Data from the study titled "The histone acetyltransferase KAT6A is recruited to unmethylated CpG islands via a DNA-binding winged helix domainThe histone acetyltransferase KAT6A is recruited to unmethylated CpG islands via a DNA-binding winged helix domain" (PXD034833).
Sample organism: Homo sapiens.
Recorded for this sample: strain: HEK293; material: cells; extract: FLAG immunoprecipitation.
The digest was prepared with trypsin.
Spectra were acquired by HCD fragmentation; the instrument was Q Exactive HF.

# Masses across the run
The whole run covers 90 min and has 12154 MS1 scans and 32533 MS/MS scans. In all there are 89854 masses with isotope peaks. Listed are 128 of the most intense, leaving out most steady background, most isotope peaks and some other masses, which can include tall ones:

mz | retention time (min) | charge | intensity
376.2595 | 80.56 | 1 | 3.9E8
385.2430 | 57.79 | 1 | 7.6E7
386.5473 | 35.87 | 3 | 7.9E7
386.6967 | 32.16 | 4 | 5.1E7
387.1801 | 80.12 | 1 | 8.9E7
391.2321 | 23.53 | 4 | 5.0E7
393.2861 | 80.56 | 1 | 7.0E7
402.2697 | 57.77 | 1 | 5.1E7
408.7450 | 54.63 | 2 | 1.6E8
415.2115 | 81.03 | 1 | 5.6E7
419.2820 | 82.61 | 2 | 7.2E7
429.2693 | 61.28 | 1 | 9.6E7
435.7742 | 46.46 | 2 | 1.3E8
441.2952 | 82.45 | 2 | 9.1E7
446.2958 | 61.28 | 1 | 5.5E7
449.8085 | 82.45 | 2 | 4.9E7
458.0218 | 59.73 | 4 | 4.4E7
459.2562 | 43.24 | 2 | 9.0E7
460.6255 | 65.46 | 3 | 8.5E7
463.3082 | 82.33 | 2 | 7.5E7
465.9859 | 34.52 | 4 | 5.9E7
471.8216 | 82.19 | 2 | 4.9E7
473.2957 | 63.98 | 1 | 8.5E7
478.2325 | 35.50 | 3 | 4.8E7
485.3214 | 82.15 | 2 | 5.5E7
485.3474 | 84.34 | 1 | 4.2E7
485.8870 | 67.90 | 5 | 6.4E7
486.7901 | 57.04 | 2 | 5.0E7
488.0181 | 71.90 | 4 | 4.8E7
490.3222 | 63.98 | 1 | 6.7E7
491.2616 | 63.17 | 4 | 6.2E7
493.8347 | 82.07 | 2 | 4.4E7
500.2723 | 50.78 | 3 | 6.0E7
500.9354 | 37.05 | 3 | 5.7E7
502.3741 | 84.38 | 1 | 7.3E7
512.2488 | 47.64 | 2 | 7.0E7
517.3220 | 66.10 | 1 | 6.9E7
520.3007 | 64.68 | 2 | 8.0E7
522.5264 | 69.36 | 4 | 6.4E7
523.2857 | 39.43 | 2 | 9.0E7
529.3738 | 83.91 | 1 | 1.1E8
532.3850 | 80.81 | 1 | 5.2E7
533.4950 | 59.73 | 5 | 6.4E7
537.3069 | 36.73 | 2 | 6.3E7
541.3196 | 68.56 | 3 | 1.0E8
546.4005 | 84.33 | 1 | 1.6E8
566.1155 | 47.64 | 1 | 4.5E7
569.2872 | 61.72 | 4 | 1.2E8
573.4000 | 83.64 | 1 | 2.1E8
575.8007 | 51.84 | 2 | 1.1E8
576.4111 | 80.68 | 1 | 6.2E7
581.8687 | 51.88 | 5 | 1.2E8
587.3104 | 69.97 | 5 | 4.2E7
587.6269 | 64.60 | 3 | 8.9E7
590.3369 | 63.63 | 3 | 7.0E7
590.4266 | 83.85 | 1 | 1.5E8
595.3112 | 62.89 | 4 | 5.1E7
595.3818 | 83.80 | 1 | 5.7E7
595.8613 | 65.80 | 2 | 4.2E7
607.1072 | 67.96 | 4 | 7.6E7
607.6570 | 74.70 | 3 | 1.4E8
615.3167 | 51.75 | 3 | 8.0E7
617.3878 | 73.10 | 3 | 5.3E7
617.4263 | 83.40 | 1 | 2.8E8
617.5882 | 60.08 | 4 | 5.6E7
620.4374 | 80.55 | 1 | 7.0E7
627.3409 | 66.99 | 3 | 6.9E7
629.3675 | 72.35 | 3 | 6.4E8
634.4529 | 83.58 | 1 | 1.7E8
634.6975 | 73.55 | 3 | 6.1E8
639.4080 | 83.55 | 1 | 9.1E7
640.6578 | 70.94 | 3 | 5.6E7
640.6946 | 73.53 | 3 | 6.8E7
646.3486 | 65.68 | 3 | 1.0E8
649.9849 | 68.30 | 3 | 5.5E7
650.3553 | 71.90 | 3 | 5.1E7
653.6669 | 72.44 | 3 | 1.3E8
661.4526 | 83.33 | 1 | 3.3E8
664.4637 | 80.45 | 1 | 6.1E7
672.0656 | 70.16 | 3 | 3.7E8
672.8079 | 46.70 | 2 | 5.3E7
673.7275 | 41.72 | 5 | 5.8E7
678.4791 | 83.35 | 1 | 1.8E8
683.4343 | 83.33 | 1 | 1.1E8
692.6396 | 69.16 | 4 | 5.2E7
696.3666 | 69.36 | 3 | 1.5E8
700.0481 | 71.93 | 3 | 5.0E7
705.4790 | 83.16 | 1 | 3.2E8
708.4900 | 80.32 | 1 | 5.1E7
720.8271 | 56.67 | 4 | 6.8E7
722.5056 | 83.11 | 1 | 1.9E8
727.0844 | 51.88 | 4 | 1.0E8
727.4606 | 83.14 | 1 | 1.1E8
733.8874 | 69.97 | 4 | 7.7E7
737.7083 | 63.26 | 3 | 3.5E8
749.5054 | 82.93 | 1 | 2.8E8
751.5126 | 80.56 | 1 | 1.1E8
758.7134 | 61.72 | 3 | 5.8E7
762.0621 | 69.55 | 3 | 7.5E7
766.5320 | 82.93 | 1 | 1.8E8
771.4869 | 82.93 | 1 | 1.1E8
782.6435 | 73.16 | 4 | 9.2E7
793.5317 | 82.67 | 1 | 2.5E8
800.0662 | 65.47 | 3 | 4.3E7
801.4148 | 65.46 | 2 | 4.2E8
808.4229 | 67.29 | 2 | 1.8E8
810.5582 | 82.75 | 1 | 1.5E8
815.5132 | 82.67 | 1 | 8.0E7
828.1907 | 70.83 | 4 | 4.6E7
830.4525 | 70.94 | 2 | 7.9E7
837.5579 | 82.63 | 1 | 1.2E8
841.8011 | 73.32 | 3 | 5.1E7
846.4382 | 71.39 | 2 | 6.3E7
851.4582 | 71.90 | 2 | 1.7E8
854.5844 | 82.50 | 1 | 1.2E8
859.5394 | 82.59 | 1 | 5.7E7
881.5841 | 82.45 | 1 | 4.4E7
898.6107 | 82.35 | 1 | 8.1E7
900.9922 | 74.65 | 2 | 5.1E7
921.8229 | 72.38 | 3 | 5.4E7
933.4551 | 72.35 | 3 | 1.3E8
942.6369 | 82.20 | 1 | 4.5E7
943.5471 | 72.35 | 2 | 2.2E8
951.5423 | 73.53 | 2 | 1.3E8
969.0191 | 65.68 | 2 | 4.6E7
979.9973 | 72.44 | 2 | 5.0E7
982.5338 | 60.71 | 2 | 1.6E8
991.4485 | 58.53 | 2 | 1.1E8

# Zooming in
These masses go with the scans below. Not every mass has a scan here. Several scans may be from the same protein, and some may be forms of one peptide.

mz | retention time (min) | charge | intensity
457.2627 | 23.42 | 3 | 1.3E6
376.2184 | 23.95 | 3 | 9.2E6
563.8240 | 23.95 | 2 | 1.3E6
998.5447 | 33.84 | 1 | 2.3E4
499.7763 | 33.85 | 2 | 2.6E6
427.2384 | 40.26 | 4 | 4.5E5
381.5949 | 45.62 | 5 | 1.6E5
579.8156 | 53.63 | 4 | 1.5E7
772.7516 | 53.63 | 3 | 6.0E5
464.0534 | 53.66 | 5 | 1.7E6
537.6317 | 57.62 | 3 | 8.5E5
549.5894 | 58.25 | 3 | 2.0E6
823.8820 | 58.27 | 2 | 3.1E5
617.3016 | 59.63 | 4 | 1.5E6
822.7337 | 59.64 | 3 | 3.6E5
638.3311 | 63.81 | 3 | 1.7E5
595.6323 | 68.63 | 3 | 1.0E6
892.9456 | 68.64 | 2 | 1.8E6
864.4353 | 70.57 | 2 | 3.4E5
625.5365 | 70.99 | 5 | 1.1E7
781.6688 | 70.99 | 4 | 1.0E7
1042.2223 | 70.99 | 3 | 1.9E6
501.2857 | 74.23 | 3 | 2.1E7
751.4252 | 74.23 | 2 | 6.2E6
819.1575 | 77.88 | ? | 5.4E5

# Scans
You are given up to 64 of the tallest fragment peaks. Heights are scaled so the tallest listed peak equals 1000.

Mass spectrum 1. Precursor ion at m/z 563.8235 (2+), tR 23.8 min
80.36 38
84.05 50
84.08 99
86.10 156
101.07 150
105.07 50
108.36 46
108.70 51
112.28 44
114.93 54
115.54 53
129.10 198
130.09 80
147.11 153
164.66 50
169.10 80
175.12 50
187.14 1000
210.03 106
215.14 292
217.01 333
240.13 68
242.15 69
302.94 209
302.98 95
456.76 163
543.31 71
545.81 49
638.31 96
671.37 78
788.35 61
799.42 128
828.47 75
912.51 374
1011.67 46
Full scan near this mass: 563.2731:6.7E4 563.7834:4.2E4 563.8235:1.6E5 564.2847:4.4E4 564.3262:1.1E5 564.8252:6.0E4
Putative peptide: TILQQHMKK [almost certain]
Annotation: 187.14 [a2], 912.51 [y7], 215.14 [b2], 129.10 [y1-H2O], 456.76 [y7^2], 86.10 [imm(L/I)], 147.11 [y1], 101.07 [imm(Q)], 799.42 [y6], 84.08 [imm(K-NH3)], 130.09 [y1-NH3], 671.37 [y5], 543.31 [y4], 242.15 [int LQ], 84.05 [imm(Q-NH3)]

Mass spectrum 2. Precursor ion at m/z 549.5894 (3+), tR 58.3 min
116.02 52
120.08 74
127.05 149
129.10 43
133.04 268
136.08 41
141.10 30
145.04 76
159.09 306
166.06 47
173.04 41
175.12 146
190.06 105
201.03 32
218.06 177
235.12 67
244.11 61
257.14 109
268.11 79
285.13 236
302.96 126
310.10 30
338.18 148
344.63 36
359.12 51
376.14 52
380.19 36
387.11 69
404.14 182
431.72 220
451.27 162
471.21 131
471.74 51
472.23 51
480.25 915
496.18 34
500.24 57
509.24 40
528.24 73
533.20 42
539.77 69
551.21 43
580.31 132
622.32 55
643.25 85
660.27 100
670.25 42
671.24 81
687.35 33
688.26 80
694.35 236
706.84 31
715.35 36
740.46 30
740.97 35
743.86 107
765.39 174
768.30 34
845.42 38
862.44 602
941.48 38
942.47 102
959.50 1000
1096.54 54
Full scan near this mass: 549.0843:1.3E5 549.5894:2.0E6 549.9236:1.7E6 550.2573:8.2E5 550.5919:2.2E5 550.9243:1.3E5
Putative peptide: C(cam)GWFHPPANEIYR [almost certain]
Annotation: 959.50 [y8], 480.25 [y8^2], 862.44 [y7], 159.09 [imm(W)], 133.04 [a1], 285.13 [int FH], 694.35 [y5], 431.72 [y7^2], 404.14 [b3], 218.06 [b2], 765.39 [y6], 451.27 [y3], 338.18 [y2], 175.12 [y1], 580.31 [y4], 257.14 [int FH-CO], 743.86 [y12^2], 190.06 [a2], 942.47 [y8-NH3], 660.27 [a5], 688.26 [b5], 120.08 [imm(F)], 528.24 [int GWFH], 539.77 [y9-H2O^2], 235.12 [int HP], 244.11 [int GW], 622.32 [y10^2], 376.14 [a3], 471.74 [y8-NH3^2], 551.21 [b4], 533.20 [b4-H2O], 670.25 [b5-H2O], 136.08 [imm(Y)], 509.24 [int PPANE], 941.48 [y8-H2O], 845.42 [y7-NH3], 344.63 [b5^2], 715.35 [y11^2], 380.19 [int PPAN], 706.84 [y11-NH3^2]

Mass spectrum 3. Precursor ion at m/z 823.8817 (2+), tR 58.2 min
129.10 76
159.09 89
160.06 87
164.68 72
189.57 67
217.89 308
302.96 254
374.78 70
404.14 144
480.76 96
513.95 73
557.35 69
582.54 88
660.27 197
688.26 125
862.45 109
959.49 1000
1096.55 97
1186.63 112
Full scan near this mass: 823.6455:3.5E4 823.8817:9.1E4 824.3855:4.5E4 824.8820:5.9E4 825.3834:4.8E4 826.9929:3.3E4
The same neutral mass as scan 2, at another charge and at about the same time. Recurring here: scan 2's b3, b5, y7 and y8.
Putative peptide: C(cam)GWFHPPANEIYR [highly likely]
Annotation: 959.49 [y8], 660.27 [a5], 404.14 [b3], 688.26 [b5], 862.45 [y7], 1096.55 [y9], 159.09 [imm(W)]

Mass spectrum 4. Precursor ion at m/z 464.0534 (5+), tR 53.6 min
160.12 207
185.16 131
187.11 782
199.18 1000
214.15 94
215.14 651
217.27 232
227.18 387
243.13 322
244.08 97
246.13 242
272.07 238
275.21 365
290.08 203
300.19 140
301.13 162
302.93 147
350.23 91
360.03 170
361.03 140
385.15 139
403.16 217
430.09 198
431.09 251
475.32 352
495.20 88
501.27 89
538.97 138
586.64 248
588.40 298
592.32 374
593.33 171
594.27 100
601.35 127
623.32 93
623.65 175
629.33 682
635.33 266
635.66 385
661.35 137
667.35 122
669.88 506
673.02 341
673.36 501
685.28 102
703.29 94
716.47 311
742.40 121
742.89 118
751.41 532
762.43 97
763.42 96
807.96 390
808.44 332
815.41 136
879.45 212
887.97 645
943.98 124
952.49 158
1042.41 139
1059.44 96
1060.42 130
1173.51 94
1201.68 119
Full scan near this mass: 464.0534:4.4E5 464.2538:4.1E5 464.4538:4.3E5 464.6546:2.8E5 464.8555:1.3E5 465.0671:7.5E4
Putative peptide: SVILEC(cam)LYHQNDKQISIKK [almost certain]
Annotation: 199.18 [int IL-CO], 187.11 [b2], 215.14 [int LE-CO], 887.97 [y14^2], 751.41 [y12^2], 669.88 [y11^2], 673.36 [y16^3 13C], 807.96 [y13^2], 227.18 [int IL], 635.66 [y15^3 13C], 592.32 [y14^3], 275.21 [y2], 475.32 [y4], 673.02 [y16^3], 243.13 [int LE], 716.47 [y6], 588.40 [y5], 635.33 [y15^3], 272.07 [int EC(cam)-H2O], 403.16 [int LEC(cam)], 879.45 [y14-NH3^2], 290.08 [int EC(cam)], 301.13 [int YH], 952.49 [y15^2], 300.19 [b3], 385.15 [int LEC(cam)-H2O], 538.97 [y13^3], 601.35 [y10^2], 943.98 [y15-NH3^2], 742.40 [y12-H2O^2], 1201.68 [y10], 742.89 [y12-NH3^2], 350.23 [y6-NH3^2], 501.27 [y12^3], 495.20 [int HQND]

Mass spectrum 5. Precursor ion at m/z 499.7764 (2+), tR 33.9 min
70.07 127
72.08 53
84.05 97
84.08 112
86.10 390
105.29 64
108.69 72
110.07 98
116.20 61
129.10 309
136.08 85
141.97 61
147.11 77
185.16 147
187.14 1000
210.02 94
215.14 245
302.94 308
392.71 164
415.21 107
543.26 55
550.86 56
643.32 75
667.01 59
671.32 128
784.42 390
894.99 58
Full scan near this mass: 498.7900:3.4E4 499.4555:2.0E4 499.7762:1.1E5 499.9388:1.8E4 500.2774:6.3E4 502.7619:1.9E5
Against scan 1, this peptide measures about 128.09 Da lighter. Shared peaks include that scan's b2 and y1. Moved by the same mass, divided by the ion's charge: that scan's y4 to 415.21 (y3 here), y5 to 543.26 (y4 here), y6 to 671.32 (y5 here), y7 to 784.42 (y6 here), y7^2 to 392.71 (y6^2 here).
Putative peptide: TILQQHMK [almost certain]
Annotation: 187.14 [a2], 784.42 [y6], 86.10 [imm(L/I)], 129.10 [y1-H2O], 215.14 [b2], 392.71 [y6^2], 671.32 [y5], 84.08 [imm(K-NH3)], 415.21 [y3], 110.07 [imm(H)], 84.05 [imm(Q-NH3)], 147.11 [y1], 543.26 [y4]

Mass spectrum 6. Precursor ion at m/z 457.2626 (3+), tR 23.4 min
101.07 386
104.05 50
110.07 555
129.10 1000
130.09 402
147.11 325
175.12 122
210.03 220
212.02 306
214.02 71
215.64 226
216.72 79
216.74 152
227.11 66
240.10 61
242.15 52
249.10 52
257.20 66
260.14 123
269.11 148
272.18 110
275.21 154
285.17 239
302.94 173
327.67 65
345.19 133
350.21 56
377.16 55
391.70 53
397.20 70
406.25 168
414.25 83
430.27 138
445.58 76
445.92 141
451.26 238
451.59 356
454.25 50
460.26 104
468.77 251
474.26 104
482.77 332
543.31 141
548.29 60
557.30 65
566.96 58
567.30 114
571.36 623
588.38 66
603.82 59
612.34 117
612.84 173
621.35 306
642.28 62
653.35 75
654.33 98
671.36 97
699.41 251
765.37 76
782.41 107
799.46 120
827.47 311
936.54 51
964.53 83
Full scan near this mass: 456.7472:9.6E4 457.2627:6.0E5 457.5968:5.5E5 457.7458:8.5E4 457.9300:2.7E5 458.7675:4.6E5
Compared with scan 1, this peptide measures about 243.13 Da heavier. Recurring here: that scan's y1, y4 and y5.
Putative peptide: SRTILQQHMKK [almost certain]
Annotation: 129.10 [y1-H2O], 571.36 [b5], 110.07 [imm(H)], 130.09 [y1-NH3], 101.07 [imm(Q)], 451.59 [prec-NH3^3], 482.77 [b8^2], 147.11 [y1], 827.47 [b7], 699.41 [b6], 451.26 [prec-H2O^3], 612.84 [b10^2 13C], 406.25 [y3], 275.21 [y2], 269.11 [int HM], 543.31 [y4], 345.19 [b3], 260.14 [int MK], 612.34 [b10^2], 782.41 [y6-NH3], 474.26 [b8-NH3^2], 654.33 [y5-NH3], 671.36 [y5], 964.53 [b8], 414.25 [b7^2], 397.20 [int HMK], 227.11 [b2-NH3], 257.20 [y2-H2O], 327.67 [y5-NH3^2], 548.29 [b9^2], 603.82 [b10-NH3^2], 350.21 [b6^2], 391.70 [y6-NH3^2], 242.15 [int LQ], 936.54 [a8], 104.05 [imm(M)]

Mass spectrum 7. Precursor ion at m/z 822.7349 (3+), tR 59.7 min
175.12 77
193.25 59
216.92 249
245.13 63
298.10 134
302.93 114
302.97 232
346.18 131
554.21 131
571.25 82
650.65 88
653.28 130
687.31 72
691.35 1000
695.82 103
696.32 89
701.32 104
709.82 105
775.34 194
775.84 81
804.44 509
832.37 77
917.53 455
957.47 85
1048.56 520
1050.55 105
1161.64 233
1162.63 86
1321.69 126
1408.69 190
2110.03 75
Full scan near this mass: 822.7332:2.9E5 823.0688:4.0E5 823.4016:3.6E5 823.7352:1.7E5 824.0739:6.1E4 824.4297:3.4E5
Putative peptide: HC(cam)QQKYNVSC(cam)IMILPQYQR [almost certain]
Annotation: 691.35 [y5], 1048.56 [y8], 804.44 [y6], 917.53 [y7], 1161.64 [y9], 775.34 [b12^2], 1408.69 [y11], 298.10 [b2], 346.18 [y5^2], 554.21 [b4], 653.28 [b10^2], 1321.69 [y10], 709.82 [b11^2], 175.12 [y1], 245.13 [int IM]

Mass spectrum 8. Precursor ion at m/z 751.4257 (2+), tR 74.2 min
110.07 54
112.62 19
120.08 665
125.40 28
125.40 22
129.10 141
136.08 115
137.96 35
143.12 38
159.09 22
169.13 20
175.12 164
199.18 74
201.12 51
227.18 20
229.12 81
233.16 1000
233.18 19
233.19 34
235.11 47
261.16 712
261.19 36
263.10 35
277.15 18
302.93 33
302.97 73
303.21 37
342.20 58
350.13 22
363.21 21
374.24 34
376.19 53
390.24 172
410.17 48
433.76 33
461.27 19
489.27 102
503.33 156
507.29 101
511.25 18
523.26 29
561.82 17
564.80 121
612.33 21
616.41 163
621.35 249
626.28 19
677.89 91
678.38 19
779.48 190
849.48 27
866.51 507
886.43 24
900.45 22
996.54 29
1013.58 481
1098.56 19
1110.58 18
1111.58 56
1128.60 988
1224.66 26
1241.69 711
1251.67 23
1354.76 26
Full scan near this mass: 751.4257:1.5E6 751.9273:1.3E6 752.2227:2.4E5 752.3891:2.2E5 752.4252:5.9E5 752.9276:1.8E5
Putative peptide: FLIDFSYLLSKR [almost certain]
Annotation: 233.16 [a2], 1128.60 [y9], 261.16 [b2], 1241.69 [y10], 120.08 [imm(F)], 866.51 [y7], 1013.58 [y8], 621.35 [y10^2], 779.48 [y6], 390.24 [y3], 175.12 [y1], 616.41 [y5], 503.33 [y4], 564.80 [y9^2], 136.08 [imm(Y)], 489.27 [b4], 507.29 [y8^2], 677.89 [y11^2], 229.12 [int ID], 199.18 [int LI-CO], 342.20 [int LID], 1111.58 [y9-NH3], 376.19 [int IDF], 201.12 [int LS], 235.11 [int FS], 303.21 [y2], 263.10 [int DF], 374.24 [b3], 433.76 [y7^2], 996.54 [y8-NH3], 849.48 [y7-NH3], 1354.76 [y11], 1224.66 [y10-NH3], 886.43 [b7], 350.13 [int DFS], 227.18 [int LI], 461.27 [a4], 277.15 [int YL], 1110.58 [y9-H2O]

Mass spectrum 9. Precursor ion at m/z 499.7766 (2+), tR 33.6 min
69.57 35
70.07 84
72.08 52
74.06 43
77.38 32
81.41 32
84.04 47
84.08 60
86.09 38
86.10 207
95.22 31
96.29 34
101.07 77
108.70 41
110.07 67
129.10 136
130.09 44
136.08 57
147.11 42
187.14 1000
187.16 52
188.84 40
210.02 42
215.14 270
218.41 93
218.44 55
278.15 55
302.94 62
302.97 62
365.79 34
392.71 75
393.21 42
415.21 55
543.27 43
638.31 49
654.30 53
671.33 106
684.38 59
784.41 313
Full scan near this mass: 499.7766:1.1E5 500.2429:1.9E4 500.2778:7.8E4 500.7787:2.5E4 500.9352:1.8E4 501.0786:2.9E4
Same precursor as scan 5 and at about the same time. The peaks in common include that scan's b2, y1, y3, y4, y5, y6 and y6^2.
Putative peptide: TILQQHMK [almost certain]
Annotation: 187.14 [a2], 784.41 [y6], 215.14 [b2], 86.10 [imm(L/I)], 129.10 [y1-H2O], 671.33 [y5], 101.07 [imm(Q)], 392.71 [y6^2], 110.07 [imm(H)], 84.08 [imm(K-NH3)], 415.21 [y3], 278.15 [y2], 654.30 [y5-NH3], 84.04 [imm(Q-NH3)], 130.09 [y1-NH3], 74.06 [a1], 543.27 [y4], 147.11 [y1]

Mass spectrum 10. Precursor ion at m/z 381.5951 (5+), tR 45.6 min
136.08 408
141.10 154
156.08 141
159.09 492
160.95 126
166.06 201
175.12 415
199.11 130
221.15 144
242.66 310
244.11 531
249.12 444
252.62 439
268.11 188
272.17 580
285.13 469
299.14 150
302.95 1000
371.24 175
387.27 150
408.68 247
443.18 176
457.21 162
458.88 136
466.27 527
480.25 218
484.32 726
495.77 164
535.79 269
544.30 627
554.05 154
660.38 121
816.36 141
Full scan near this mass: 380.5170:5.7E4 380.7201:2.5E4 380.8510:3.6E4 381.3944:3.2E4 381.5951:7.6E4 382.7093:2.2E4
Putative peptide: KC(cam)GWFHPPANEIYRK isolated at M+1 [about even]
Annotation: 544.30 [y9^2], 466.27 [y3], 159.09 [imm(W)], 136.08 [imm(Y)], 535.79 [y9-NH3^2], 408.68 [b6^2], 495.77 [y8^2], 457.21 [b7^2], 816.36 [b6]

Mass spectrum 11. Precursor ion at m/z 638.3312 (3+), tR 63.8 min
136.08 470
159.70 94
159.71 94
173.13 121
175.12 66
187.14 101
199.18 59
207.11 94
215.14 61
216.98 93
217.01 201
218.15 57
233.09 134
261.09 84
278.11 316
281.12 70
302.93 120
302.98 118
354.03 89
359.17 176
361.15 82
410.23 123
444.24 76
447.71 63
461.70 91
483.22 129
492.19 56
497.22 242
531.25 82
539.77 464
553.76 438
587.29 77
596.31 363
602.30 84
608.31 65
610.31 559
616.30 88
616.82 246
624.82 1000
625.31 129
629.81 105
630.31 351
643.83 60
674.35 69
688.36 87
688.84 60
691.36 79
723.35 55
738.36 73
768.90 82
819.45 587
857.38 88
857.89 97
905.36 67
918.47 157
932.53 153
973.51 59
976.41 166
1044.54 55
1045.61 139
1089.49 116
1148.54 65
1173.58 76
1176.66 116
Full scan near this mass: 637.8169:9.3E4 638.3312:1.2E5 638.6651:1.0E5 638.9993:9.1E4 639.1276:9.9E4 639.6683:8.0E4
Putative peptide: YNVSC(cam)IMILPQYQRK [highly likely]
Annotation: 819.45 [y6], 136.08 [imm(Y)], 278.11 [b2], 359.17 [b3-H2O], 932.53 [y7], 1045.61 [y8], 410.23 [y6^2], 1176.66 [y9], 261.09 [b2-NH3], 361.15 [int SC(cam)I], 768.90 [y12^2], 1173.58 [b10-H2O], 492.19 [int SC(cam)IM]

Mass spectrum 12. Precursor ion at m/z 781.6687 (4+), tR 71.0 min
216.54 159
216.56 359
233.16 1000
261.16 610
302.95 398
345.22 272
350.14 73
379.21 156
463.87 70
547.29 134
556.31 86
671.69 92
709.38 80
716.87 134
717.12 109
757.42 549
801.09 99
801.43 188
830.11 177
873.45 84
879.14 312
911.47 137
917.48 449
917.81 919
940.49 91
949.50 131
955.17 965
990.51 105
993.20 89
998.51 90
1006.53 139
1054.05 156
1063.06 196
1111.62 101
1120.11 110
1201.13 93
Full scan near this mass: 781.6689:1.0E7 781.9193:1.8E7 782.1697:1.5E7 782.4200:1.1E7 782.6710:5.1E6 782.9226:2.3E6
Putative peptide: FLIDFSYLLSKREGQAGSPEKPLSDLGR [highly likely]
Annotation: 233.16 [a2], 955.17 [y26^3], 917.81 [y25^3 13C], 261.16 [b2], 757.42 [y7], 917.48 [y25^3], 879.14 [y24^3], 345.22 [y3], 1063.06 [y20^2], 801.43 [y22^3 13C], 830.11 [y23^3], 379.21 [y7^2], 1006.53 [y19^2], 547.29 [y5], 1111.62 [y10], 801.09 [y22^3], 671.69 [b18^3], 998.51 [b18-NH3^2], 556.31 [y10^2], 350.14 [int DFS]

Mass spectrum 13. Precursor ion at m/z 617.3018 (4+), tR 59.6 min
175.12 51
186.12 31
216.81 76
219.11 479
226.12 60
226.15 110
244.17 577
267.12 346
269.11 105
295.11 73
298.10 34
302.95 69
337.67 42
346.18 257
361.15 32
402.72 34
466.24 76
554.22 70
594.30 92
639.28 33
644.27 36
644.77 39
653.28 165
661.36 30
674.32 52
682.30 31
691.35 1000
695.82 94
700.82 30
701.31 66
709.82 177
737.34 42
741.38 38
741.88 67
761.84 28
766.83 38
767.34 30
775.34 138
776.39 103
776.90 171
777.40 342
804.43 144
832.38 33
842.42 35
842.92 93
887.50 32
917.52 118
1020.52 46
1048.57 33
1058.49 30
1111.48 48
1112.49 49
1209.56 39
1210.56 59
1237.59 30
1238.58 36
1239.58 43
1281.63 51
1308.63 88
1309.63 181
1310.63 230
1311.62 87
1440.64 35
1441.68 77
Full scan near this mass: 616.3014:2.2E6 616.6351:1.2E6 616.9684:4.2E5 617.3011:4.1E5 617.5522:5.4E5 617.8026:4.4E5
Same neutral mass as scan 7, in a different charge state and at about the same time. Recurring here: that scan's b11^2, b12^2, y1, y5, y5^2, y6, y7 and y8.
Putative peptide: HC(cam)QQKYNVSC(cam)IMILPQYQR [almost certain]
Annotation: 691.35 [y5], 346.18 [y5^2], 709.82 [b11^2], 653.28 [b10^2], 804.43 [y6], 775.34 [b12^2], 917.52 [y7], 594.30 [y4], 466.24 [y3], 554.22 [b4], 701.31 [b11-NH3^2], 674.32 [y5-NH3], 175.12 [y1], 337.67 [y5-NH3^2], 644.77 [b10-NH3^2], 766.83 [b12-NH3^2], 644.27 [b10-H2O^2], 298.10 [b2], 402.72 [y6^2], 1048.57 [y8], 361.15 [int SC(cam)I], 682.30 [b5], 700.82 [b11-H2O^2], 1058.49 [b8]

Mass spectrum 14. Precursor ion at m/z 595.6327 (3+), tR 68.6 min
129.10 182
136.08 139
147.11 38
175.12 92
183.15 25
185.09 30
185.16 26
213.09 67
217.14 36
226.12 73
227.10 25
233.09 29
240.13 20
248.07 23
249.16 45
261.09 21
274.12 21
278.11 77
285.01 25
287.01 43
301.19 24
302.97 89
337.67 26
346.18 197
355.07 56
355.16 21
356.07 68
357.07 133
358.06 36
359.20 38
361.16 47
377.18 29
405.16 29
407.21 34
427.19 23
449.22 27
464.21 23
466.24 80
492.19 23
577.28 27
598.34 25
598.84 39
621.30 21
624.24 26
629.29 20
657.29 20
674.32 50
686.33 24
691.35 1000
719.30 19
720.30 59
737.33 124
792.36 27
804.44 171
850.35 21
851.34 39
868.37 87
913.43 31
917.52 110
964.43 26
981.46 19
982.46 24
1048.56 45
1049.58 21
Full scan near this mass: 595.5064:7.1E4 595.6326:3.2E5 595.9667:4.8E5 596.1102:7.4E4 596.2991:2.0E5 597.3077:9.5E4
Relative to scan 11, this peptide measures about 128.10 Da lighter. Shared peaks include that scan's b2. Shifted by that mass, divided by the ion's charge: that scan's y6 to 691.35 (y5 here), y6^2 to 346.18 (y5^2 here), y7 to 804.44 (y6 here), y8 to 917.52 (y7 here), y9 to 1048.56 (y8 here).
Putative peptide: YNVSC(cam)IMILPQYQR [almost certain]
Annotation: 691.35 [y5], 346.18 [y5^2], 804.44 [y6], 136.08 [imm(Y)], 737.33 [b6], 917.52 [y7], 175.12 [y1], 868.37 [b7], 466.24 [y3], 278.11 [b2], 226.12 [int PQ], 720.30 [b6-NH3], 674.32 [y5-NH3], 361.16 [int SC(cam)I], 1048.56 [y8], 851.34 [b7-NH3], 377.18 [b3], 449.22 [y3-NH3], 577.28 [y4-NH3], 337.67 [y5-NH3^2], 964.43 [b8-NH3], 624.24 [b5], 464.21 [b4], 248.07 [int SC(cam)], 850.35 [b7-H2O], 261.09 [b2-NH3], 274.12 [int C(cam)I], 981.46 [b8]

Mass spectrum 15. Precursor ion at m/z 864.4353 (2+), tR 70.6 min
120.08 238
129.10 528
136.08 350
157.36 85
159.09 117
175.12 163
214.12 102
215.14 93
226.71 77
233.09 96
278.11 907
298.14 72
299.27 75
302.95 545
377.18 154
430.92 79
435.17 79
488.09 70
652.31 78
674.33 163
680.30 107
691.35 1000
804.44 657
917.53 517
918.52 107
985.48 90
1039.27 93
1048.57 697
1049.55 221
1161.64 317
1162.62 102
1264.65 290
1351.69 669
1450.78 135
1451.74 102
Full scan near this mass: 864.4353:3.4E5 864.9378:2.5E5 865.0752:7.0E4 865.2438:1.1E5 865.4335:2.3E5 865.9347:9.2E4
Compared with scan 14, the neutral mass is about 57.02 Da lighter. The peaks in common include scan 14's b2, b3, y1, y5, y6, y7 and y8.
Putative peptide: YNVSCIMILPQYQR [almost certain]
Annotation: 691.35 [y5], 278.11 [b2], 1048.57 [y8], 1351.69 [y11], 804.44 [y6], 917.53 [y7], 136.08 [imm(Y)], 1161.64 [y9], 1264.65 [y10], 175.12 [y1], 674.33 [y5-NH3], 377.18 [b3], 1450.78 [y12], 680.30 [b6], 214.12 [int NV], 652.31 [a6]

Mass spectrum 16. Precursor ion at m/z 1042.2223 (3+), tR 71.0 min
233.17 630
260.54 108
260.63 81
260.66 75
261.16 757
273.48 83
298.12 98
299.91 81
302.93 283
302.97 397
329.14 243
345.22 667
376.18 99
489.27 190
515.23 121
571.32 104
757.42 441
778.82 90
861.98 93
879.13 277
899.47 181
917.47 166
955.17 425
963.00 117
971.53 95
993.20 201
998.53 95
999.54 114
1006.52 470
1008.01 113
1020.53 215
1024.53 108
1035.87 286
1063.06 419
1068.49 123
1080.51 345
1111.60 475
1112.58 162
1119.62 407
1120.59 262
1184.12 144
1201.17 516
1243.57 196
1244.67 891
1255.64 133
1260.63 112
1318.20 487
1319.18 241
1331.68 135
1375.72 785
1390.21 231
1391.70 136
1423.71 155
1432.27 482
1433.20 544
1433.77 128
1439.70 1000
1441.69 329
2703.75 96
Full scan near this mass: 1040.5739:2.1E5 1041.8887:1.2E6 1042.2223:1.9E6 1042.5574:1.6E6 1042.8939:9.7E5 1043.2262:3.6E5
Putative peptide: FLIDFSYLLSKREGQAGSPEKPLSDLGR isolated at M+1 [almost certain]
Annotation: 1244.67 [y23^2], 1375.72 [y25^2], 261.16 [b2], 345.22 [y3], 233.17 [a2], 1201.17 [y22^2], 1318.20 [y24^2], 1432.27 [y26^2], 1111.60 [y10], 1006.52 [y19^2], 757.42 [y7], 1063.06 [y20^2], 1119.62 [y21^2], 1035.87 [prec-H2O^3], 1390.21 [b25^2], 489.27 [b4], 899.47 [b15^2], 917.47 [y25^3], 1112.58 [b9], 1423.71 [y26-NH3^2], 1184.12 [b21^2], 1255.64 [y12], 963.00 [y18^2], 376.18 [int IDF], 998.53 [b18-NH3^2]

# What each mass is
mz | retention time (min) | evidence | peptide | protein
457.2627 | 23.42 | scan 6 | SRTILQQHMKK | KAT6A
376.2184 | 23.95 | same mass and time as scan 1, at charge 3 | TILQQHMKK | KAT6A
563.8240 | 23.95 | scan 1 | TILQQHMKK | KAT6A
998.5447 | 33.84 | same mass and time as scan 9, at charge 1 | TILQQHMK | KAT6A
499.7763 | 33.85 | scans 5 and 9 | TILQQHMK | KAT6A
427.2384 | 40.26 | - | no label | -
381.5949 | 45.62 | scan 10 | KC(cam)GWFHPPANEIYRK isolated at M+1 (uncertain) | KAT6A, if the peptide is right
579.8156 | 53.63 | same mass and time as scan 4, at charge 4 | SVILEC(cam)LYHQNDKQISIKK | KAT6A
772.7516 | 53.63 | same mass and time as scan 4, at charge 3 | SVILEC(cam)LYHQNDKQISIKK | KAT6A
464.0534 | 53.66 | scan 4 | SVILEC(cam)LYHQNDKQISIKK | KAT6A
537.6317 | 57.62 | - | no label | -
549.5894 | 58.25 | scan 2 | C(cam)GWFHPPANEIYR | KAT6A (or a close relative)
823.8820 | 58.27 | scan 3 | C(cam)GWFHPPANEIYR | KAT6A (or a close relative)
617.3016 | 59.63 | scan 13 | HC(cam)QQKYNVSC(cam)IMILPQYQR | KAT6A
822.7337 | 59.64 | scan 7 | HC(cam)QQKYNVSC(cam)IMILPQYQR | KAT6A
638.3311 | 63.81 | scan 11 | YNVSC(cam)IMILPQYQRK | KAT6A
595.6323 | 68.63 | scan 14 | YNVSC(cam)IMILPQYQR | KAT6A
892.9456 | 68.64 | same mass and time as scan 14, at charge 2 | YNVSC(cam)IMILPQYQR | KAT6A
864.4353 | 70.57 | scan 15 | YNVSCIMILPQYQR | KAT6A
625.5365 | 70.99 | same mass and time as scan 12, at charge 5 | FLIDFSYLLSKREGQAGSPEKPLSDLGR | KAT6A
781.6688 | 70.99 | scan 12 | FLIDFSYLLSKREGQAGSPEKPLSDLGR | KAT6A
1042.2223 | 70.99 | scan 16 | FLIDFSYLLSKREGQAGSPEKPLSDLGR isolated at M+1 | KAT6A
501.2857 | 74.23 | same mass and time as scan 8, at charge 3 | FLIDFSYLLSKR | KAT6A
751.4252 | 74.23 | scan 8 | FLIDFSYLLSKR | KAT6A
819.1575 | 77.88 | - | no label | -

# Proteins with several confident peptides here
- Scans 1, 2, 3, 4, 5, 6, 7, 8, 9, 11, 12, 13, 14, 15 and 16: 10 peptides of Histone acetyltransferase KAT6A (KAT6A, Q92794). These scans cover residues 549-572, 637-656, 661-688 and 697-715 of its 2004 residues. 1 of the peptides could also come from a close relative. Scan 10 may belong here too.